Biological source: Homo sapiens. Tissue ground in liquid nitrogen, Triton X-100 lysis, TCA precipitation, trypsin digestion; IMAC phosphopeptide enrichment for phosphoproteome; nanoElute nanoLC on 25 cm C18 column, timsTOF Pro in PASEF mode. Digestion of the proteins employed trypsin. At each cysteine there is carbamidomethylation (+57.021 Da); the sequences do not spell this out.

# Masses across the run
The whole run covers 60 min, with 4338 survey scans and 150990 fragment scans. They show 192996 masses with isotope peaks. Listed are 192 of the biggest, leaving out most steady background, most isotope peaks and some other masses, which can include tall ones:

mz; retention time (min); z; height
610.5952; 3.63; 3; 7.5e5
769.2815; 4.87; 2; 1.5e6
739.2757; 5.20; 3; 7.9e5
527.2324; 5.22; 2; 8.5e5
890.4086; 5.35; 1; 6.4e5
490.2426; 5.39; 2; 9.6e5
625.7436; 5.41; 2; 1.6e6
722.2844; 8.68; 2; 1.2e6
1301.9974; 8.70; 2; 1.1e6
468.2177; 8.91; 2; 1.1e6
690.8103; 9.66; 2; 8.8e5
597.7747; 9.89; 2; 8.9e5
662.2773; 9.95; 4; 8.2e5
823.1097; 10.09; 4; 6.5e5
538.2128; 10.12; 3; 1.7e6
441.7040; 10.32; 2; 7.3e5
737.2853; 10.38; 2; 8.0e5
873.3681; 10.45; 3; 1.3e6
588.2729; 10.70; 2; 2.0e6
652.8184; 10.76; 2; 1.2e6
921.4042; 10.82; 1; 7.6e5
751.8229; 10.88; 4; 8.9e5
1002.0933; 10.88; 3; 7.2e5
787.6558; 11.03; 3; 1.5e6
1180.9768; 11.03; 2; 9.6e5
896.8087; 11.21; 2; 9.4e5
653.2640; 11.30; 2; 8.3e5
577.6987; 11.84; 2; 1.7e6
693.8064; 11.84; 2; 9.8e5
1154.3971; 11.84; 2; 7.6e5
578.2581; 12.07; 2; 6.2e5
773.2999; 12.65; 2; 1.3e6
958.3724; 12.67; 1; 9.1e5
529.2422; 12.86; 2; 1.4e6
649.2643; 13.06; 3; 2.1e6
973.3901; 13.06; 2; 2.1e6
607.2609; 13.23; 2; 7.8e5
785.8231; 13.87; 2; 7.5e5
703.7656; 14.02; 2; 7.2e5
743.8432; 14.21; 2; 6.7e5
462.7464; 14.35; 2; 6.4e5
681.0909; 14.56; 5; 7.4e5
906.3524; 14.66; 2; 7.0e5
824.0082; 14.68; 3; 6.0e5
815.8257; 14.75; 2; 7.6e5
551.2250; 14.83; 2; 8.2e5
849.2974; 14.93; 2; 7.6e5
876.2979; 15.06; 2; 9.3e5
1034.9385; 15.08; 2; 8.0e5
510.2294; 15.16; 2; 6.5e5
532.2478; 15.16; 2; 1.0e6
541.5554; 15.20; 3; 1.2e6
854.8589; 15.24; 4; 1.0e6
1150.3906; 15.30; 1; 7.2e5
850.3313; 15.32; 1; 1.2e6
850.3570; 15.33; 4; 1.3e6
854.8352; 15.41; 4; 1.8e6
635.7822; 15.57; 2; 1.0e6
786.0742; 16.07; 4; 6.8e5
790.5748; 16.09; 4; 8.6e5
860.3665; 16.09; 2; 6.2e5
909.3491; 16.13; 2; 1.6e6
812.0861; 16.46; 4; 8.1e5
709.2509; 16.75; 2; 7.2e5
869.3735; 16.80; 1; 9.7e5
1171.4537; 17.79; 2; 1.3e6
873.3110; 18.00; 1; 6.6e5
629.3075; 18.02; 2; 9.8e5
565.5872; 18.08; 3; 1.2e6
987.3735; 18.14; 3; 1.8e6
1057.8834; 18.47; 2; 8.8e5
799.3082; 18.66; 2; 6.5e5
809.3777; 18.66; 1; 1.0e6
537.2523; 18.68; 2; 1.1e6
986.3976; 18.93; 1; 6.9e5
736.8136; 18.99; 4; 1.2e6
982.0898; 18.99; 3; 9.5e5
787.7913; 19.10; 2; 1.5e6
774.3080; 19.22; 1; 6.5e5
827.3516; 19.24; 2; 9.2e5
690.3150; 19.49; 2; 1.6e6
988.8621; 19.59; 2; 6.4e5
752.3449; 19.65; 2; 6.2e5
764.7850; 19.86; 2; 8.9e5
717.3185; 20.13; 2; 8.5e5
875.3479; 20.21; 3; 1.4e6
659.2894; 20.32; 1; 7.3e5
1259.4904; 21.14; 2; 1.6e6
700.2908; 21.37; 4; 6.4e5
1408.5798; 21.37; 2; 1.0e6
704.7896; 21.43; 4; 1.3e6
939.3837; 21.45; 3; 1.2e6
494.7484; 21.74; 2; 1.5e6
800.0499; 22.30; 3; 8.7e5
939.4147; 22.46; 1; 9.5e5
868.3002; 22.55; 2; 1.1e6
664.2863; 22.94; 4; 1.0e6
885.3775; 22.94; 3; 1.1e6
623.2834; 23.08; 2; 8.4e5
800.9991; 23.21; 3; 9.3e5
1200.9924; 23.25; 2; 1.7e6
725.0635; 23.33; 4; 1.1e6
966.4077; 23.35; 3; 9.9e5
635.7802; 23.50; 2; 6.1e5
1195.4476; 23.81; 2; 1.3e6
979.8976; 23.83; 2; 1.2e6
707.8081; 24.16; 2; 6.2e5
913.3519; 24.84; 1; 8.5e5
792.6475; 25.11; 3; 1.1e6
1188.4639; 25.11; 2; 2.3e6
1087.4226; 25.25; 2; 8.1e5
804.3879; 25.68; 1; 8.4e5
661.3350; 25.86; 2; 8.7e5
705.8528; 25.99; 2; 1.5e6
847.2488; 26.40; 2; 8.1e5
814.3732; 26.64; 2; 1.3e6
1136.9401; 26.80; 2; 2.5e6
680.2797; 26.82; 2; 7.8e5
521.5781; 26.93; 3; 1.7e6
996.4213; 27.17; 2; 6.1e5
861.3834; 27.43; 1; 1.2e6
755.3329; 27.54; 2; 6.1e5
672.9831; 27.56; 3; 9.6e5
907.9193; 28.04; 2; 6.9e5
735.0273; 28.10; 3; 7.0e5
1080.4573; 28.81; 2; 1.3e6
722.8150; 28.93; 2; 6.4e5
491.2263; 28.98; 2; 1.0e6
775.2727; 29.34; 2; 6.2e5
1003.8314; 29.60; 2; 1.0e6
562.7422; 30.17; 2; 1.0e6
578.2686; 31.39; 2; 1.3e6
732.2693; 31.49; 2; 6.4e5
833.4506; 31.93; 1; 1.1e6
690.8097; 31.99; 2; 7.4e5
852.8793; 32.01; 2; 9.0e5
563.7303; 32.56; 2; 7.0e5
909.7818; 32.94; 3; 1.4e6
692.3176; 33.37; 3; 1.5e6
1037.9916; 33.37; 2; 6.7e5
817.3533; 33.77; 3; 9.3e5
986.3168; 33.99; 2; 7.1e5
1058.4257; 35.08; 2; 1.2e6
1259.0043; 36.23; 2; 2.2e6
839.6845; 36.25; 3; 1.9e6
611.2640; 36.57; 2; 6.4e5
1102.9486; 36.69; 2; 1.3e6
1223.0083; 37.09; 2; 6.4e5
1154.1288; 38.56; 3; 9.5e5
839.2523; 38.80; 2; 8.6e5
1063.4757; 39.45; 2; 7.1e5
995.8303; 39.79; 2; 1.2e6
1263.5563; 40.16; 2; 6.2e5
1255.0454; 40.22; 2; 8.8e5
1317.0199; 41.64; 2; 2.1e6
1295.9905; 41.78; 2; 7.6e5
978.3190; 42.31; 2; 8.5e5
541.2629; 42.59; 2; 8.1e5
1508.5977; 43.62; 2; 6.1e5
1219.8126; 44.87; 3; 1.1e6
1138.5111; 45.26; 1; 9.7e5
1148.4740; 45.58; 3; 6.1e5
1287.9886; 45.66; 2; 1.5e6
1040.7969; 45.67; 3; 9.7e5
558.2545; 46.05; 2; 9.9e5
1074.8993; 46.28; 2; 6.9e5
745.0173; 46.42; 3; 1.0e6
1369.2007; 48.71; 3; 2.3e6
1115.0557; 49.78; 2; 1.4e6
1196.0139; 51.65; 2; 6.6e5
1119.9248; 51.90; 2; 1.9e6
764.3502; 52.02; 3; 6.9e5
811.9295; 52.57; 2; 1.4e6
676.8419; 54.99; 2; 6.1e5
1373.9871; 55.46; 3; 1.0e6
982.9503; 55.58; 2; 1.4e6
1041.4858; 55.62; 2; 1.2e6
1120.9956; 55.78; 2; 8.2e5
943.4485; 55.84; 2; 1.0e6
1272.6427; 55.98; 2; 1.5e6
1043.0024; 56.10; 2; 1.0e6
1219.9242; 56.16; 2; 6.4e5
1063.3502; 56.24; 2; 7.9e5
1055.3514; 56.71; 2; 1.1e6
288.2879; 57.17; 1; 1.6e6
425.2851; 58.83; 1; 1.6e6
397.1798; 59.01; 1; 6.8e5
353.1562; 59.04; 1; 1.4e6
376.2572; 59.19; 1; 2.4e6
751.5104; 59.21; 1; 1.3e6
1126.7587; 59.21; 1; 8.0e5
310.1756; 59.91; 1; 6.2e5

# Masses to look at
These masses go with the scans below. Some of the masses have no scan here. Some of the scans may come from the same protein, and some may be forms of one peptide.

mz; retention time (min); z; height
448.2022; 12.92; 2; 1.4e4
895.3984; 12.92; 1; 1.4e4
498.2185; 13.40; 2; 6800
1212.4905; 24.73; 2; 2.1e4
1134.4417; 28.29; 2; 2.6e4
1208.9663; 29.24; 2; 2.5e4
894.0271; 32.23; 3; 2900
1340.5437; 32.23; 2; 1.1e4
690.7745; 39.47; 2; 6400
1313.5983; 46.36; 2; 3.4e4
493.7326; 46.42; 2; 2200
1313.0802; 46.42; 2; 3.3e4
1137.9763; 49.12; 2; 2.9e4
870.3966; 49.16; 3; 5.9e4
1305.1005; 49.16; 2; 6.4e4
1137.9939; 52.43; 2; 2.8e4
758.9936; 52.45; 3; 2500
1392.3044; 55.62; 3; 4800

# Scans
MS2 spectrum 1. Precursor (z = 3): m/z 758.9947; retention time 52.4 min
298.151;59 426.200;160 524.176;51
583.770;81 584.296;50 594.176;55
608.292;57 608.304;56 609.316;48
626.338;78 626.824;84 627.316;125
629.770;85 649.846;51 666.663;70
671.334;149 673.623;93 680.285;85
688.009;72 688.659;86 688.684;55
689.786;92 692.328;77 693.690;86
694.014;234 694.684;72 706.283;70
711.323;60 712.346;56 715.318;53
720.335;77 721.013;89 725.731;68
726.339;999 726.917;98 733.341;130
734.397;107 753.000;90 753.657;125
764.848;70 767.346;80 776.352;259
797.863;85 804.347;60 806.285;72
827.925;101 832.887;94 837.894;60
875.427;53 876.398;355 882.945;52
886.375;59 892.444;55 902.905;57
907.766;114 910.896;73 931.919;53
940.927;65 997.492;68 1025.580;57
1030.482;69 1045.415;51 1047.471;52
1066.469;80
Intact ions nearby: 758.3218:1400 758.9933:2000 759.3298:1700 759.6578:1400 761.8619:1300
Best match: NS(+79.97)LESISS(+79.97)IDRELSPEGPGK
Probability: 0.40
Other candidates: NS(+79.97)LESIS(+79.97)SIDRELSPEGPGK, 0.40; NS(+79.97)LESISSIDRELS(+79.97)PEGPGK, 0.10
Same sequence; the site is what is uncertain.
From: Protein scribble homolog (SCRIB, Q14160)
What each peak is, taking the likeliest candidate: 426.200 b4-H3PO4; 524.176 b4; 584.296 y6; 594.176 b5-NH3; 671.334 y7; 706.283 b6-H2O; 726.339 p-H3PO4+++; 753.000 p-H2O+++; 767.346 y14-H2O++; 776.352 y14++; 832.887 y15++; 876.398 y16++; 886.375 b15-NH3++; 931.919 y17-H2O++; 940.927 y17++; 997.492 y18++

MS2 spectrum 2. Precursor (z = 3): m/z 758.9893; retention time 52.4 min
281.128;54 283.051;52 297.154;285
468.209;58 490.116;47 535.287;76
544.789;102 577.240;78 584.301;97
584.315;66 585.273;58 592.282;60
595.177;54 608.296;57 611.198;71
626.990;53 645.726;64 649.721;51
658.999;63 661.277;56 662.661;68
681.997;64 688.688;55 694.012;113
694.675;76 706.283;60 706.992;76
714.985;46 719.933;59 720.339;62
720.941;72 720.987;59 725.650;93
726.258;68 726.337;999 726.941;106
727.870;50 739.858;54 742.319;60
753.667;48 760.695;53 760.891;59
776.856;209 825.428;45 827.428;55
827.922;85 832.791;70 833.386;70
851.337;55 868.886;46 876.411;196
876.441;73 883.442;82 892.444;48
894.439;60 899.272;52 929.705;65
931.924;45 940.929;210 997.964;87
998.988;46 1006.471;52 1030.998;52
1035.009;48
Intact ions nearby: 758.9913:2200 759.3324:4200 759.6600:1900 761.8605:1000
Best match: NS(+79.97)LESISSIDRELS(+79.97)PEGPGK
Probability: 0.35
Other candidates: NS(+79.97)LESIS(+79.97)SIDRELSPEGPGK, 0.10; NS(+79.97)LESISS(+79.97)IDRELSPEGPGK, 0.10; NS(+79.97)LES(+79.97)ISSIDRELSPEGPGK, 0.05
Same sequence; the site is what is uncertain.
From: Protein scribble homolog (SCRIB, Q14160), if the peptide is right
What each peak is, taking the likeliest candidate: 297.154 b3-H3PO4; 584.301 y6; 611.198 b5; 706.283 b6-H2O; 720.987 y19+++; 726.337 p-H3PO4+++; 827.428 y16-H3PO4++; 827.922 y16-H3PO4++ isotope; 876.411 y16++; 931.924 y17-H2O++; 940.929 y17++

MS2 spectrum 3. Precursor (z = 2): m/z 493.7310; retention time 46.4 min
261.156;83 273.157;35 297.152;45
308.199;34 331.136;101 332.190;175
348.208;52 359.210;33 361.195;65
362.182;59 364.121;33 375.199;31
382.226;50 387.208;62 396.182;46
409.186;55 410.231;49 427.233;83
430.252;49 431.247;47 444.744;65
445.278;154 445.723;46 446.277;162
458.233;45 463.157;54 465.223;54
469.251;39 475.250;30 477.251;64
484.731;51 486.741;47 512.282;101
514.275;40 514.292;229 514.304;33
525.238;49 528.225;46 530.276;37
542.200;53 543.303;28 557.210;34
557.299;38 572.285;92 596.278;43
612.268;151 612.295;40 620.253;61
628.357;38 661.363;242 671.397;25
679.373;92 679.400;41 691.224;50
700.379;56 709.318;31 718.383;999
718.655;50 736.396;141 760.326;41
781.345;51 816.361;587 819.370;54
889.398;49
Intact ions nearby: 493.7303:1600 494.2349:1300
Best match: GLGFS(+79.97)IAGGK
Probability: 0.99
From: Protein scribble homolog (SCRIB, Q14160)
What each peak is: 261.156 y3; 332.190 y4; 375.199 b4; 444.744 p-H3PO4++; 445.278 y5; 465.223 y9++; 484.731 p-H2O++; 514.304 y6-H3PO4; 542.200 b5; 557.299 b6-H3PO4; 612.268 y6; 628.357 b7-H3PO4; 661.363 y7-H3PO4; 718.383 y8-H3PO4; 816.361 y8

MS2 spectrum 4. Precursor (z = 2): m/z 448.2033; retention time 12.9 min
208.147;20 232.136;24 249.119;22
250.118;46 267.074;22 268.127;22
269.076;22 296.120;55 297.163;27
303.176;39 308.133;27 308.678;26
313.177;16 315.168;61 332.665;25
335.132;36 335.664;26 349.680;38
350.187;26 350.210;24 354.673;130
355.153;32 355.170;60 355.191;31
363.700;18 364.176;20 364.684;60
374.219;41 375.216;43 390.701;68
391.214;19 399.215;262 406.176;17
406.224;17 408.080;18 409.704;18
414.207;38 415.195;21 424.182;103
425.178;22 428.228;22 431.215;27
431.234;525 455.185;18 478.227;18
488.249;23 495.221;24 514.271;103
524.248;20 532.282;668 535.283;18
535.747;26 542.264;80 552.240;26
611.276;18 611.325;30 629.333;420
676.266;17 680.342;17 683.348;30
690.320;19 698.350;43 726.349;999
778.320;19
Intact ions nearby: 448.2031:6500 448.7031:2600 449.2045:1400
Best match: VS(+79.97)PTGAAGR
Probability: 0.99
From: Protein scribble homolog (SCRIB, Q14160)
What each peak is: 267.074 b2; 303.176 y3; 315.168 y7++; 349.680 y8-H3PO4++; 399.215 p-H3PO4++; 414.207 y5-NH3; 431.234 y5; 514.271 y6-H2O; 532.282 y6; 611.325 y7-H2O; 629.333 y7; 698.350 y8-H3PO4; 778.320 y8-H2O

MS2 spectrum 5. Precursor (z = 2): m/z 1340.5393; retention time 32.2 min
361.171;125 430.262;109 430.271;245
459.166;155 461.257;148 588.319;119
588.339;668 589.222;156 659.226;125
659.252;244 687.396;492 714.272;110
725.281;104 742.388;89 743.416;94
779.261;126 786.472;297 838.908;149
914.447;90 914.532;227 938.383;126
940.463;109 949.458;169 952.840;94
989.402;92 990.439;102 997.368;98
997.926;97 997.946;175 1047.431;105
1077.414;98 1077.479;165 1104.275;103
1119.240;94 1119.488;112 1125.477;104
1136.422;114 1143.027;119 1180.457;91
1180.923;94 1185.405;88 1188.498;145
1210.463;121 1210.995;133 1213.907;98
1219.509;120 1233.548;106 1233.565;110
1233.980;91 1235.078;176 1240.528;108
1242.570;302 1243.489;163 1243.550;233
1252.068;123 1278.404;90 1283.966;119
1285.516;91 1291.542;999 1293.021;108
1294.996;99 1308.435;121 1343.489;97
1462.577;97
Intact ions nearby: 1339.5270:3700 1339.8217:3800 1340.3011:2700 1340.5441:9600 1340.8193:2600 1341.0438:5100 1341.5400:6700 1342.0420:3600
Best match: AEEEEAS(+79.97)T(+79.97)EEEDKEGAVVSAPSVK
Probability: 0.90
From: Protein scribble homolog (SCRIB, Q14160)
What each peak is: 430.262 y4; 459.166 b4; 588.339 y6; 659.252 b6; 687.396 y7; 786.472 y8; 914.532 y10; 997.946 y19-H3PO4++; 1240.528 y22++; 1291.542 p-H3PO4++

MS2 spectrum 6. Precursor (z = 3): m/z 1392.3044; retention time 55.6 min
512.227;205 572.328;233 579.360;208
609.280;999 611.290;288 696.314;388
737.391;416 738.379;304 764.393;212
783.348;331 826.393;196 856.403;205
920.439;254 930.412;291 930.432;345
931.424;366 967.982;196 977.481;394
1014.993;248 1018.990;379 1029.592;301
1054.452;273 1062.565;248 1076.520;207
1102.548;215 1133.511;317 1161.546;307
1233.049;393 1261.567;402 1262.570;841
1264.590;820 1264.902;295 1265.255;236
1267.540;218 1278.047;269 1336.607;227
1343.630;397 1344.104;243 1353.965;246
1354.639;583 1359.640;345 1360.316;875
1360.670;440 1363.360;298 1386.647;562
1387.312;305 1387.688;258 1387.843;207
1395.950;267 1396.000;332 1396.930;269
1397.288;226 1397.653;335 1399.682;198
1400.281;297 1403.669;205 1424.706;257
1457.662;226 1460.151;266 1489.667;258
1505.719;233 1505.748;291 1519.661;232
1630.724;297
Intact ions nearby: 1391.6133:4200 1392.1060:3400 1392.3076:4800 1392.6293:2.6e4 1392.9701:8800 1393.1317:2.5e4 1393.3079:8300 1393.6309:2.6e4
Best match: LAEAPSPAPTPS(+79.97)PTPVEDLGPQTSTSPGRLS(+79.97)PDFAEELR
Probability: 0.10
Other candidates: LAEAPS(+79.97)PAPTPSPTPVEDLGPQTSTSPGRLS(+79.97)PDFAEELR, 0.10; LAEAPSPAPT(+79.97)PSPTPVEDLGPQTSTSPGRLS(+79.97)PDFAEELR, 0.10; LAEAPSPAPTPSPT(+79.97)PVEDLGPQTSTSPGRLS(+79.97)PDFAEELR, 0.05
Same sequence; the site is what is uncertain.
From: a variant or close relative of Protein scribble homolog (SCRIB, Q14160), if the peptide is right
What each peak is, taking the likeliest candidate: 737.391 b8; 764.393 y6; 1359.640 p-H3PO4+++; 1386.647 p-NH3+++; 1397.653 b14

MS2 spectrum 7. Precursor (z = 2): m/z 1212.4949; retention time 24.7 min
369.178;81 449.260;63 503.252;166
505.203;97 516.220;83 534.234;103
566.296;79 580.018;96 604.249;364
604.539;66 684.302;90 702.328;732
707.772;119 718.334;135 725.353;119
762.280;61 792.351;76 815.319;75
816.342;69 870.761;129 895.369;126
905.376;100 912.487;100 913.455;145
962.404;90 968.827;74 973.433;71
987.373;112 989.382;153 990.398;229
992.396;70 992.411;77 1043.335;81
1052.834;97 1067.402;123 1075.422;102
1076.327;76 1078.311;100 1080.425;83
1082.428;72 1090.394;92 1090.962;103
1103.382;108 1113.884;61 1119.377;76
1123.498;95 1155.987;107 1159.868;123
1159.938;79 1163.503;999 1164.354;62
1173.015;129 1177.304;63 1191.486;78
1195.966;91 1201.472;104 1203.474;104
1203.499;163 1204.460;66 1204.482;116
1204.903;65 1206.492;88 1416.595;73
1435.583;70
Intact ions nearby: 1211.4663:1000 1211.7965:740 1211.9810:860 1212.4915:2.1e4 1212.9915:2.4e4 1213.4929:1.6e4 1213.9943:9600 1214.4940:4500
Best match: RSEACPCQPDSGS(+79.97)PLPAEEEK
Probability: 0.60
Other candidates: RSEACPCQPDS(+79.97)GSPLPAEEEK, 0.25
Same sequence; the site is what is uncertain.
From: Protein scribble homolog (SCRIB, Q14160)
What each peak is, taking the likeliest candidate: 516.220 y4-H2O; 534.234 y4; 604.249 b5; 684.302 y6-H2O; 702.328 y6; 707.772 b13-H3PO4++; 989.382 b8; 1082.428 y19-NH3++; 1163.503 p-H3PO4++; 1201.472 b10; 1203.499 p-H2O++; 1206.492 y11-NH3; 1435.583 y13

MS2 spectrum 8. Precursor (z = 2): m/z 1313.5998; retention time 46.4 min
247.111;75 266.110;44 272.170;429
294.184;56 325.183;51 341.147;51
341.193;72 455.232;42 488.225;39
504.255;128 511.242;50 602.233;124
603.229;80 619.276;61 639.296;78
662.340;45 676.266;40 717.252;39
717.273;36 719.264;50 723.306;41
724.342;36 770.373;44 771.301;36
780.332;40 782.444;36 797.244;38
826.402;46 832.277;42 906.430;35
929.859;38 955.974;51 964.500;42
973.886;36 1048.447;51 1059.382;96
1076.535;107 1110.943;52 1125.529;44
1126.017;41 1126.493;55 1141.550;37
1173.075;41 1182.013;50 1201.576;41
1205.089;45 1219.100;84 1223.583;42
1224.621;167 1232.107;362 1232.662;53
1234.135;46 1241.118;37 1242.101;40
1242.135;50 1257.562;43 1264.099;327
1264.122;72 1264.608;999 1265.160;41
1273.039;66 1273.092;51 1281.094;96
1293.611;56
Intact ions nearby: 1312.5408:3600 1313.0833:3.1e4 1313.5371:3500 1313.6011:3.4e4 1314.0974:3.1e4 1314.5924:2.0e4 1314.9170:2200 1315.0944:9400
Best match: M(+15.99)VEPENAVTITPLRPEDDYS(+79.97)PR selected as M+1
Probability: 0.85
From: Protein scribble homolog (SCRIB, Q14160)
What each peak is: 247.111 b2; 272.170 y2; 341.147 PEN internal; 341.193 y3-H3PO4; 504.255 y4-H3PO4; 602.233 y4; 619.276 y5-H3PO4; 717.252 y5; 832.277 y6; 1076.535 y19-H3PO4++; 1125.529 y19++; 1201.576 b11; 1264.099 p-H3PO4++; 1264.608 p-H3PO4++ isotope; 1281.094 p-CH4SO++

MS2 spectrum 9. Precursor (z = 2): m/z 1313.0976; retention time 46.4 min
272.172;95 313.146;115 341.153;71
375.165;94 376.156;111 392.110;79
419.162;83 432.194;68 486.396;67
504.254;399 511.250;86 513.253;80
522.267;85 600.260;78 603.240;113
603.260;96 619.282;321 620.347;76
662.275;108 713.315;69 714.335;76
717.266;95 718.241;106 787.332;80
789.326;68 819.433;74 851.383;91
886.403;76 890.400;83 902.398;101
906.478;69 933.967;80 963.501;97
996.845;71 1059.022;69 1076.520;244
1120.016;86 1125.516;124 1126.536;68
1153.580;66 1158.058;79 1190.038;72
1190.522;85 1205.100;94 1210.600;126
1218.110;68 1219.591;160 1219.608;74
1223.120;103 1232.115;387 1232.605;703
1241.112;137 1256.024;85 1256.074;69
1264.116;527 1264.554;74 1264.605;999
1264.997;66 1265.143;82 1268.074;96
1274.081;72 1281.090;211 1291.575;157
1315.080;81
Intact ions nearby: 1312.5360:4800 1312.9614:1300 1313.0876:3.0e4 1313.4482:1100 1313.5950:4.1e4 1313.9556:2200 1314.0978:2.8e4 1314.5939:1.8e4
Best match: M(+15.99)VEPENAVTITPLRPEDDYS(+79.97)PR
Probability: 0.90
From: Protein scribble homolog (SCRIB, Q14160)
What each peak is: 272.172 y2; 376.156 b3; 504.254 y4-H3PO4; 511.250 PENAV internal; 619.282 y5-H3PO4; 717.266 y5; 787.332 b7; 886.403 b8; 906.478 y16-H3PO4++; 963.501 y17-H3PO4++; 1076.520 y19-H3PO4++; 1125.516 y19++; 1190.038 y20++; 1264.116 p-H3PO4++

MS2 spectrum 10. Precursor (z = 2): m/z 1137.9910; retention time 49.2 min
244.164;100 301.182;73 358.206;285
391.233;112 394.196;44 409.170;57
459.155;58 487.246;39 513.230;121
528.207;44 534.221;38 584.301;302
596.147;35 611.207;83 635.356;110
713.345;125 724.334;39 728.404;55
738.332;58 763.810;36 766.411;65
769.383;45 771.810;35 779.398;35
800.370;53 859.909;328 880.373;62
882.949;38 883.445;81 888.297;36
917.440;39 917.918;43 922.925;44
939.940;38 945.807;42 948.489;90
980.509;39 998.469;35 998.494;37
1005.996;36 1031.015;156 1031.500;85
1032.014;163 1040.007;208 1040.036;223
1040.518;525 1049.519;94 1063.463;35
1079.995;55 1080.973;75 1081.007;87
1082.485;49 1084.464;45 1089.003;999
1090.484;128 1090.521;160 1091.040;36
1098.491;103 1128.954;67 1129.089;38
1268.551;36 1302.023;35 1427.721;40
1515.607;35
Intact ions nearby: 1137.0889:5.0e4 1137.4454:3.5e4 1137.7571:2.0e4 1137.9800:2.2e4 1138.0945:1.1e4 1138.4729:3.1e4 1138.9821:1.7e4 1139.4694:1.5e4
Best match: NS(+79.97)LESISSIDRELS(+79.97)PEGPGK
Probability: 0.75
Other candidates: NSLES(+79.97)ISSIDRELS(+79.97)PEGPGK, 0.20
Same sequence; the site is what is uncertain.
From: Protein scribble homolog (SCRIB, Q14160)
What each peak is, taking the likeliest candidate: 301.182 y3; 358.206 y4; 487.246 y5; 513.230 b5-H3PO4; 584.301 y6; 611.207 b5; 713.345 b7-H3PO4; 724.334 y13-NH3++; 766.411 y8-H3PO4; 800.370 b8-H3PO4; 948.489 y18-H3PO4++; 1080.973 y19++; 1089.003 p-H3PO4++

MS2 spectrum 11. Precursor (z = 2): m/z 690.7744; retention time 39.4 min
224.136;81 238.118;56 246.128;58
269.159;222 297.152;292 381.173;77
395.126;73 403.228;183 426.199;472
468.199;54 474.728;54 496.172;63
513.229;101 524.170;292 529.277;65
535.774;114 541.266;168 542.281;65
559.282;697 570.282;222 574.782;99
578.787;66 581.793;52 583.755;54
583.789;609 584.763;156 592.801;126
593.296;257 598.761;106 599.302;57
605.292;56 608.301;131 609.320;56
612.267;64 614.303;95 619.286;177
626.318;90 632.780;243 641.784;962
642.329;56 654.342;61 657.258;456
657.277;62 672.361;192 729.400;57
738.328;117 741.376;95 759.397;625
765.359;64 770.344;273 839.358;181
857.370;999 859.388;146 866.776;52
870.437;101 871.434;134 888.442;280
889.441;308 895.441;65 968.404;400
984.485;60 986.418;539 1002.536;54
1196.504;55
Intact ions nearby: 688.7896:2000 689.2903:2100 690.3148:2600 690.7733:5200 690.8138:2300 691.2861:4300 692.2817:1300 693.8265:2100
Best match: NS(+79.97)LESISS(+79.97)IDR
Probability: 0.90
Other candidates: NS(+79.97)LESIS(+79.97)SIDR, 0.10
Same sequence; the site is what is uncertain.
From: Protein scribble homolog (SCRIB, Q14160)
What each peak is, taking the likeliest candidate: 297.152 b3-H3PO4; 395.126 b3; 403.228 y3; 426.199 b4-H3PO4; 513.229 b5-H3PO4; 524.170 b4; 559.282 y5-H3PO4; 584.763 y10-H3PO4++; 626.318 b6-H3PO4; 641.784 p-H3PO4++; 657.258 y5; 672.361 y6-H3PO4; 759.397 y7-H3PO4; 770.344 y6; 839.358 y7-H2O; 857.370 y7; 888.442 y8-H3PO4; 889.441 y8-H3PO4 isotope; 968.404 y8-H2O; 986.418 y8

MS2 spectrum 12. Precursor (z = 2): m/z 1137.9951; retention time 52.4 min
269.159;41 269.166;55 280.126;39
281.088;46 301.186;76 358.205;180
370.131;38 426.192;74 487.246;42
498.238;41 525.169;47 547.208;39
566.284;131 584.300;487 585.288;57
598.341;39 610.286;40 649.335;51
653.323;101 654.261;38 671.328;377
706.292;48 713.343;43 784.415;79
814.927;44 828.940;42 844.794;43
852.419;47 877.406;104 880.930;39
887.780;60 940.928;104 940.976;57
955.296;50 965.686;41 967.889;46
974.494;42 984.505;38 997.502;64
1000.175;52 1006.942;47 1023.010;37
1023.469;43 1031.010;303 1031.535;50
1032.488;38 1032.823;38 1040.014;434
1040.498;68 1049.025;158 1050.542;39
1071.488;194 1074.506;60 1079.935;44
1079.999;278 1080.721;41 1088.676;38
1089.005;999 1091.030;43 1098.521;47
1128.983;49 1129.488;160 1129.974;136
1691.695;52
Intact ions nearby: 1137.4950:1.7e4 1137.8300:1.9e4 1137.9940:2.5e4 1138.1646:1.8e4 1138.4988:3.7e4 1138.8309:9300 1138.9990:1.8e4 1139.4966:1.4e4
Best match: NS(+79.97)LESISS(+79.97)IDRELSPEGPGK
Probability: 0.85
Other candidates: NS(+79.97)LESIS(+79.97)SIDRELSPEGPGK, 0.05
Same sequence; the site is what is uncertain.
From: Protein scribble homolog (SCRIB, Q14160)
What each peak is, taking the likeliest candidate: 281.088 S(+79.97)L internal; 301.186 y3; 358.205 y4; 426.192 b4-H3PO4; 487.246 y5; 566.284 y6-H2O; 584.300 y6; 649.335 y12++; 653.323 y7-H2O; 671.328 y7; 713.343 b7-H3PO4; 784.415 y8; 940.928 y17++; 1089.005 p-H3PO4++; 1128.983 p-H2O++; 1129.488 p-NH3++; 1691.695 b14

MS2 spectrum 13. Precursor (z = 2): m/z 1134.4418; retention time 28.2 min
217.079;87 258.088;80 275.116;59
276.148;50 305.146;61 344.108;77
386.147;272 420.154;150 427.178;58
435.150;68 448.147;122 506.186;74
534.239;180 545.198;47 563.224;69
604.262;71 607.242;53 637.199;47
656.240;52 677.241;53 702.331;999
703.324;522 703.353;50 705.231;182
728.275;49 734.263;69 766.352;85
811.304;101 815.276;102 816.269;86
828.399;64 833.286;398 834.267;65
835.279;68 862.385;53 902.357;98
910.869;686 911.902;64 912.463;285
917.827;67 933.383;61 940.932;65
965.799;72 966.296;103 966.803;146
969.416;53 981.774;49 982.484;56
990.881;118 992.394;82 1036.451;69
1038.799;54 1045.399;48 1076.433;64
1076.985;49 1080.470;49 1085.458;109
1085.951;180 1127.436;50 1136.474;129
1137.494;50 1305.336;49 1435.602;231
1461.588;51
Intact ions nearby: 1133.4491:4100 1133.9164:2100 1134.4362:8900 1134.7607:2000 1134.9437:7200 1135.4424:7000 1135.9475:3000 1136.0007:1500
Best match: SEACPCQPDSGS(+79.97)PLPAEEEK
Probability: 0.95
From: Protein scribble homolog (SCRIB, Q14160)
What each peak is: 217.079 b2; 258.088 CP internal; 386.147 PCQ internal; 420.154 a4; 427.178 PAEE internal; 448.147 b4; 534.239 y4; 545.198 b5; 702.331 y6; 705.231 b6; 815.276 b7-H2O; 816.269 b7-NH3; 833.286 b7; 902.357 y16-NH3++; 910.869 y16++; 912.463 y8; 990.881 y17++; 1085.458 p-H3PO4++; 1085.951 p-H3PO4++ isotope; 1136.474 y10; 1435.602 y13

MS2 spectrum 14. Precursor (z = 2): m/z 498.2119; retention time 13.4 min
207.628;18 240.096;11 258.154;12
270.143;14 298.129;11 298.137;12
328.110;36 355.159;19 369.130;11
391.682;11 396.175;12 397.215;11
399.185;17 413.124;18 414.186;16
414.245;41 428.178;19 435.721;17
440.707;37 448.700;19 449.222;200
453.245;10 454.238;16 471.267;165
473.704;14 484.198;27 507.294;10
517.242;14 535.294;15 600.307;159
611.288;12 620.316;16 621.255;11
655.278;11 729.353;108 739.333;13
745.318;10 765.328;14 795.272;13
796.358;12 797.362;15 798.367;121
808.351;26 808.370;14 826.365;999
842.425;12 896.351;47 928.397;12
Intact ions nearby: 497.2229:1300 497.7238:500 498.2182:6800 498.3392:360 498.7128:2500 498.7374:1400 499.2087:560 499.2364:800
Best match: VS(+79.97)EEGPAAR
Probability: 0.99
From: Protein scribble homolog (SCRIB, Q14160)
What each peak is: 207.628 y4++; 298.137 b3-H3PO4; 355.159 EGPA internal; 397.215 y4-NH3; 414.245 y4; 449.222 p-H3PO4++; 454.238 y5-NH3; 471.267 y5; 484.198 b5-H3PO4; 600.307 y6; 729.353 y7; 798.367 y8-H3PO4; 896.351 y8

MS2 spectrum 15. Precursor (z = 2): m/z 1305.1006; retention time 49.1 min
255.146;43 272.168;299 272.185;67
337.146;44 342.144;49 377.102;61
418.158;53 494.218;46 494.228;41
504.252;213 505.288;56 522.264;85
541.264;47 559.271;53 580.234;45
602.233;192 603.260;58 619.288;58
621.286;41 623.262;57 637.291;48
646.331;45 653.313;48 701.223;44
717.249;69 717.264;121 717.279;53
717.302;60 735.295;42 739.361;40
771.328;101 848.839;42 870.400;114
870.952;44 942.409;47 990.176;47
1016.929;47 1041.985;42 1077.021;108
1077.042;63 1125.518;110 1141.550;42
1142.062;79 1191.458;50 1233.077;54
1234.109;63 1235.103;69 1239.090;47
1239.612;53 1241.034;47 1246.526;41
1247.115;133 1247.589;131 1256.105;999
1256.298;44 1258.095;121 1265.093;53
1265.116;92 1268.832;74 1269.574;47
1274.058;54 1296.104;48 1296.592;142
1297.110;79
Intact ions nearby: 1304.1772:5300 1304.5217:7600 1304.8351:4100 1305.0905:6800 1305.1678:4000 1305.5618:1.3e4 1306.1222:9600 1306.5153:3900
Relative to scan 9, the neutral mass is about 15.99 Da lighter. Shared peaks include that scan's y2, y5 and y19++. Shifted by that mass: scan 9's b7 to 771.328, b8 to 870.400.
Best match: MVEPENAVTITPLRPEDDYS(+79.97)PR
Probability: 0.90
From: Protein scribble homolog (SCRIB, Q14160)
What each peak is: 255.146 y2-NH3; 272.168 y2; 342.144 b3-H2O; 504.252 y4-H3PO4; 602.233 y4; 619.288 y5-H3PO4; 717.264 y5; 771.328 b7; 870.400 b8; 870.952 y15-H3PO4++; 1077.021 b19-H2O++; 1125.518 y19++; 1256.105 p-H3PO4++; 1296.104 p-H2O++; 1296.592 p-NH3++

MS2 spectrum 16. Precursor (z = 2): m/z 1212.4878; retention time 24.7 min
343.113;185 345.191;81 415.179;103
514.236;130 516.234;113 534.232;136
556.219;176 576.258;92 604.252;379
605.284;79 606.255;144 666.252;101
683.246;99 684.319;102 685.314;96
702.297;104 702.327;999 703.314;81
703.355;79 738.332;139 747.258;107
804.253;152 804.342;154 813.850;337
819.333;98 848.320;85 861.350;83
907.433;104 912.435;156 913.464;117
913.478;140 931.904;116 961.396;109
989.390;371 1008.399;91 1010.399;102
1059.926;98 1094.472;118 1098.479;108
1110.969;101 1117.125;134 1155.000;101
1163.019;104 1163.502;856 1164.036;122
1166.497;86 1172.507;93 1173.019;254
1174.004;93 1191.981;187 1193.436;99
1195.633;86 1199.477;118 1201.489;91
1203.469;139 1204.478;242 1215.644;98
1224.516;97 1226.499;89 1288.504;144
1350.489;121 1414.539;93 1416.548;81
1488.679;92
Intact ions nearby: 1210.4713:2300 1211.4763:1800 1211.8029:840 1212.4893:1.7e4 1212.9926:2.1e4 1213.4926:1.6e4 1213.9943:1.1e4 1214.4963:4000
Relative to scan 13, this peptide measures about 156.09 Da heavier. Shared peaks include that scan's y4 and y6. Moved by the same mass: that scan's b4 to 604.252 (b5 here), b7 to 989.390 (b8 here).
Best match: RSEACPCQPDSGS(+79.97)PLPAEEEK
Probability: 0.98
From: Protein scribble homolog (SCRIB, Q14160)
What each peak is: 345.191 a3; 516.234 y4-H2O; 534.232 y4; 576.258 a5; 604.252 b5; 605.284 y5; 684.319 y6-H2O; 685.314 y6-NH3; 702.327 y6; 861.350 b7; 961.396 b18-H3PO4++; 989.390 b8; 1010.399 b18++; 1163.502 p-H3PO4++; 1201.489 b10; 1203.469 p-H2O++; 1288.504 b11; 1414.539 b13-H3PO4

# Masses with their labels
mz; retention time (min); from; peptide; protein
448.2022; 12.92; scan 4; VS(+79.97)PTGAAGR; SCRIB
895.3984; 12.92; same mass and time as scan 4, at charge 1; VS(+79.97)PTGAAGR; SCRIB
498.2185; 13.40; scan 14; VS(+79.97)EEGPAAR; SCRIB
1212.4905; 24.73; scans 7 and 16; RSEACPCQPDSGS(+79.97)PLPAEEEK; SCRIB
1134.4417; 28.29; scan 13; SEACPCQPDSGS(+79.97)PLPAEEEK; SCRIB
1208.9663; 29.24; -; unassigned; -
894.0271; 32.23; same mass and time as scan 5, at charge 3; AEEEEAS(+79.97)T(+79.97)EEEDKEGAVVSAPSVK; SCRIB
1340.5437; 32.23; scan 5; AEEEEAS(+79.97)T(+79.97)EEEDKEGAVVSAPSVK; SCRIB
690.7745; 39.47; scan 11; NS(+79.97)LESISS(+79.97)IDR (site uncertain); SCRIB
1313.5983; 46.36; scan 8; M(+15.99)VEPENAVTITPLRPEDDYS(+79.97)PR selected as M+1; SCRIB
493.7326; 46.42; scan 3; GLGFS(+79.97)IAGGK; SCRIB
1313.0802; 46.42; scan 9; M(+15.99)VEPENAVTITPLRPEDDYS(+79.97)PR; SCRIB
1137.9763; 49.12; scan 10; NS(+79.97)LESISSIDRELS(+79.97)PEGPGK (site uncertain); SCRIB
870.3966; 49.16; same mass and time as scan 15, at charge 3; MVEPENAVTITPLRPEDDYS(+79.97)PR; SCRIB
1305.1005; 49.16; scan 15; MVEPENAVTITPLRPEDDYS(+79.97)PR; SCRIB
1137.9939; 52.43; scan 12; NS(+79.97)LESISS(+79.97)IDRELSPEGPGK (site uncertain); SCRIB
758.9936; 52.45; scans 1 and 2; NS(+79.97)LESISS(+79.97)IDRELSPEGPGK (site uncertain); SCRIB
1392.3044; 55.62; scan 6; LAEAPSPAPTPS(+79.97)PTPVEDLGPQTSTSPGRLS(+79.97)PDFAEELR (only a guess); a variant or close relative of SCRIB, if the peptide is right

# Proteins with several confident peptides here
- Scans 1, 3, 4, 5, 7, 8, 9, 10, 11, 12, 13, 14, 15 and 16: 9 peptides of Protein scribble homolog (SCRIB, Q14160). These scans cover residues 492-512, 682-705, 763-771, 816-837, 871-880, 1139-1147 and 1219-1238 of its 1655 residues. Scans 2 and 6 may belong here too.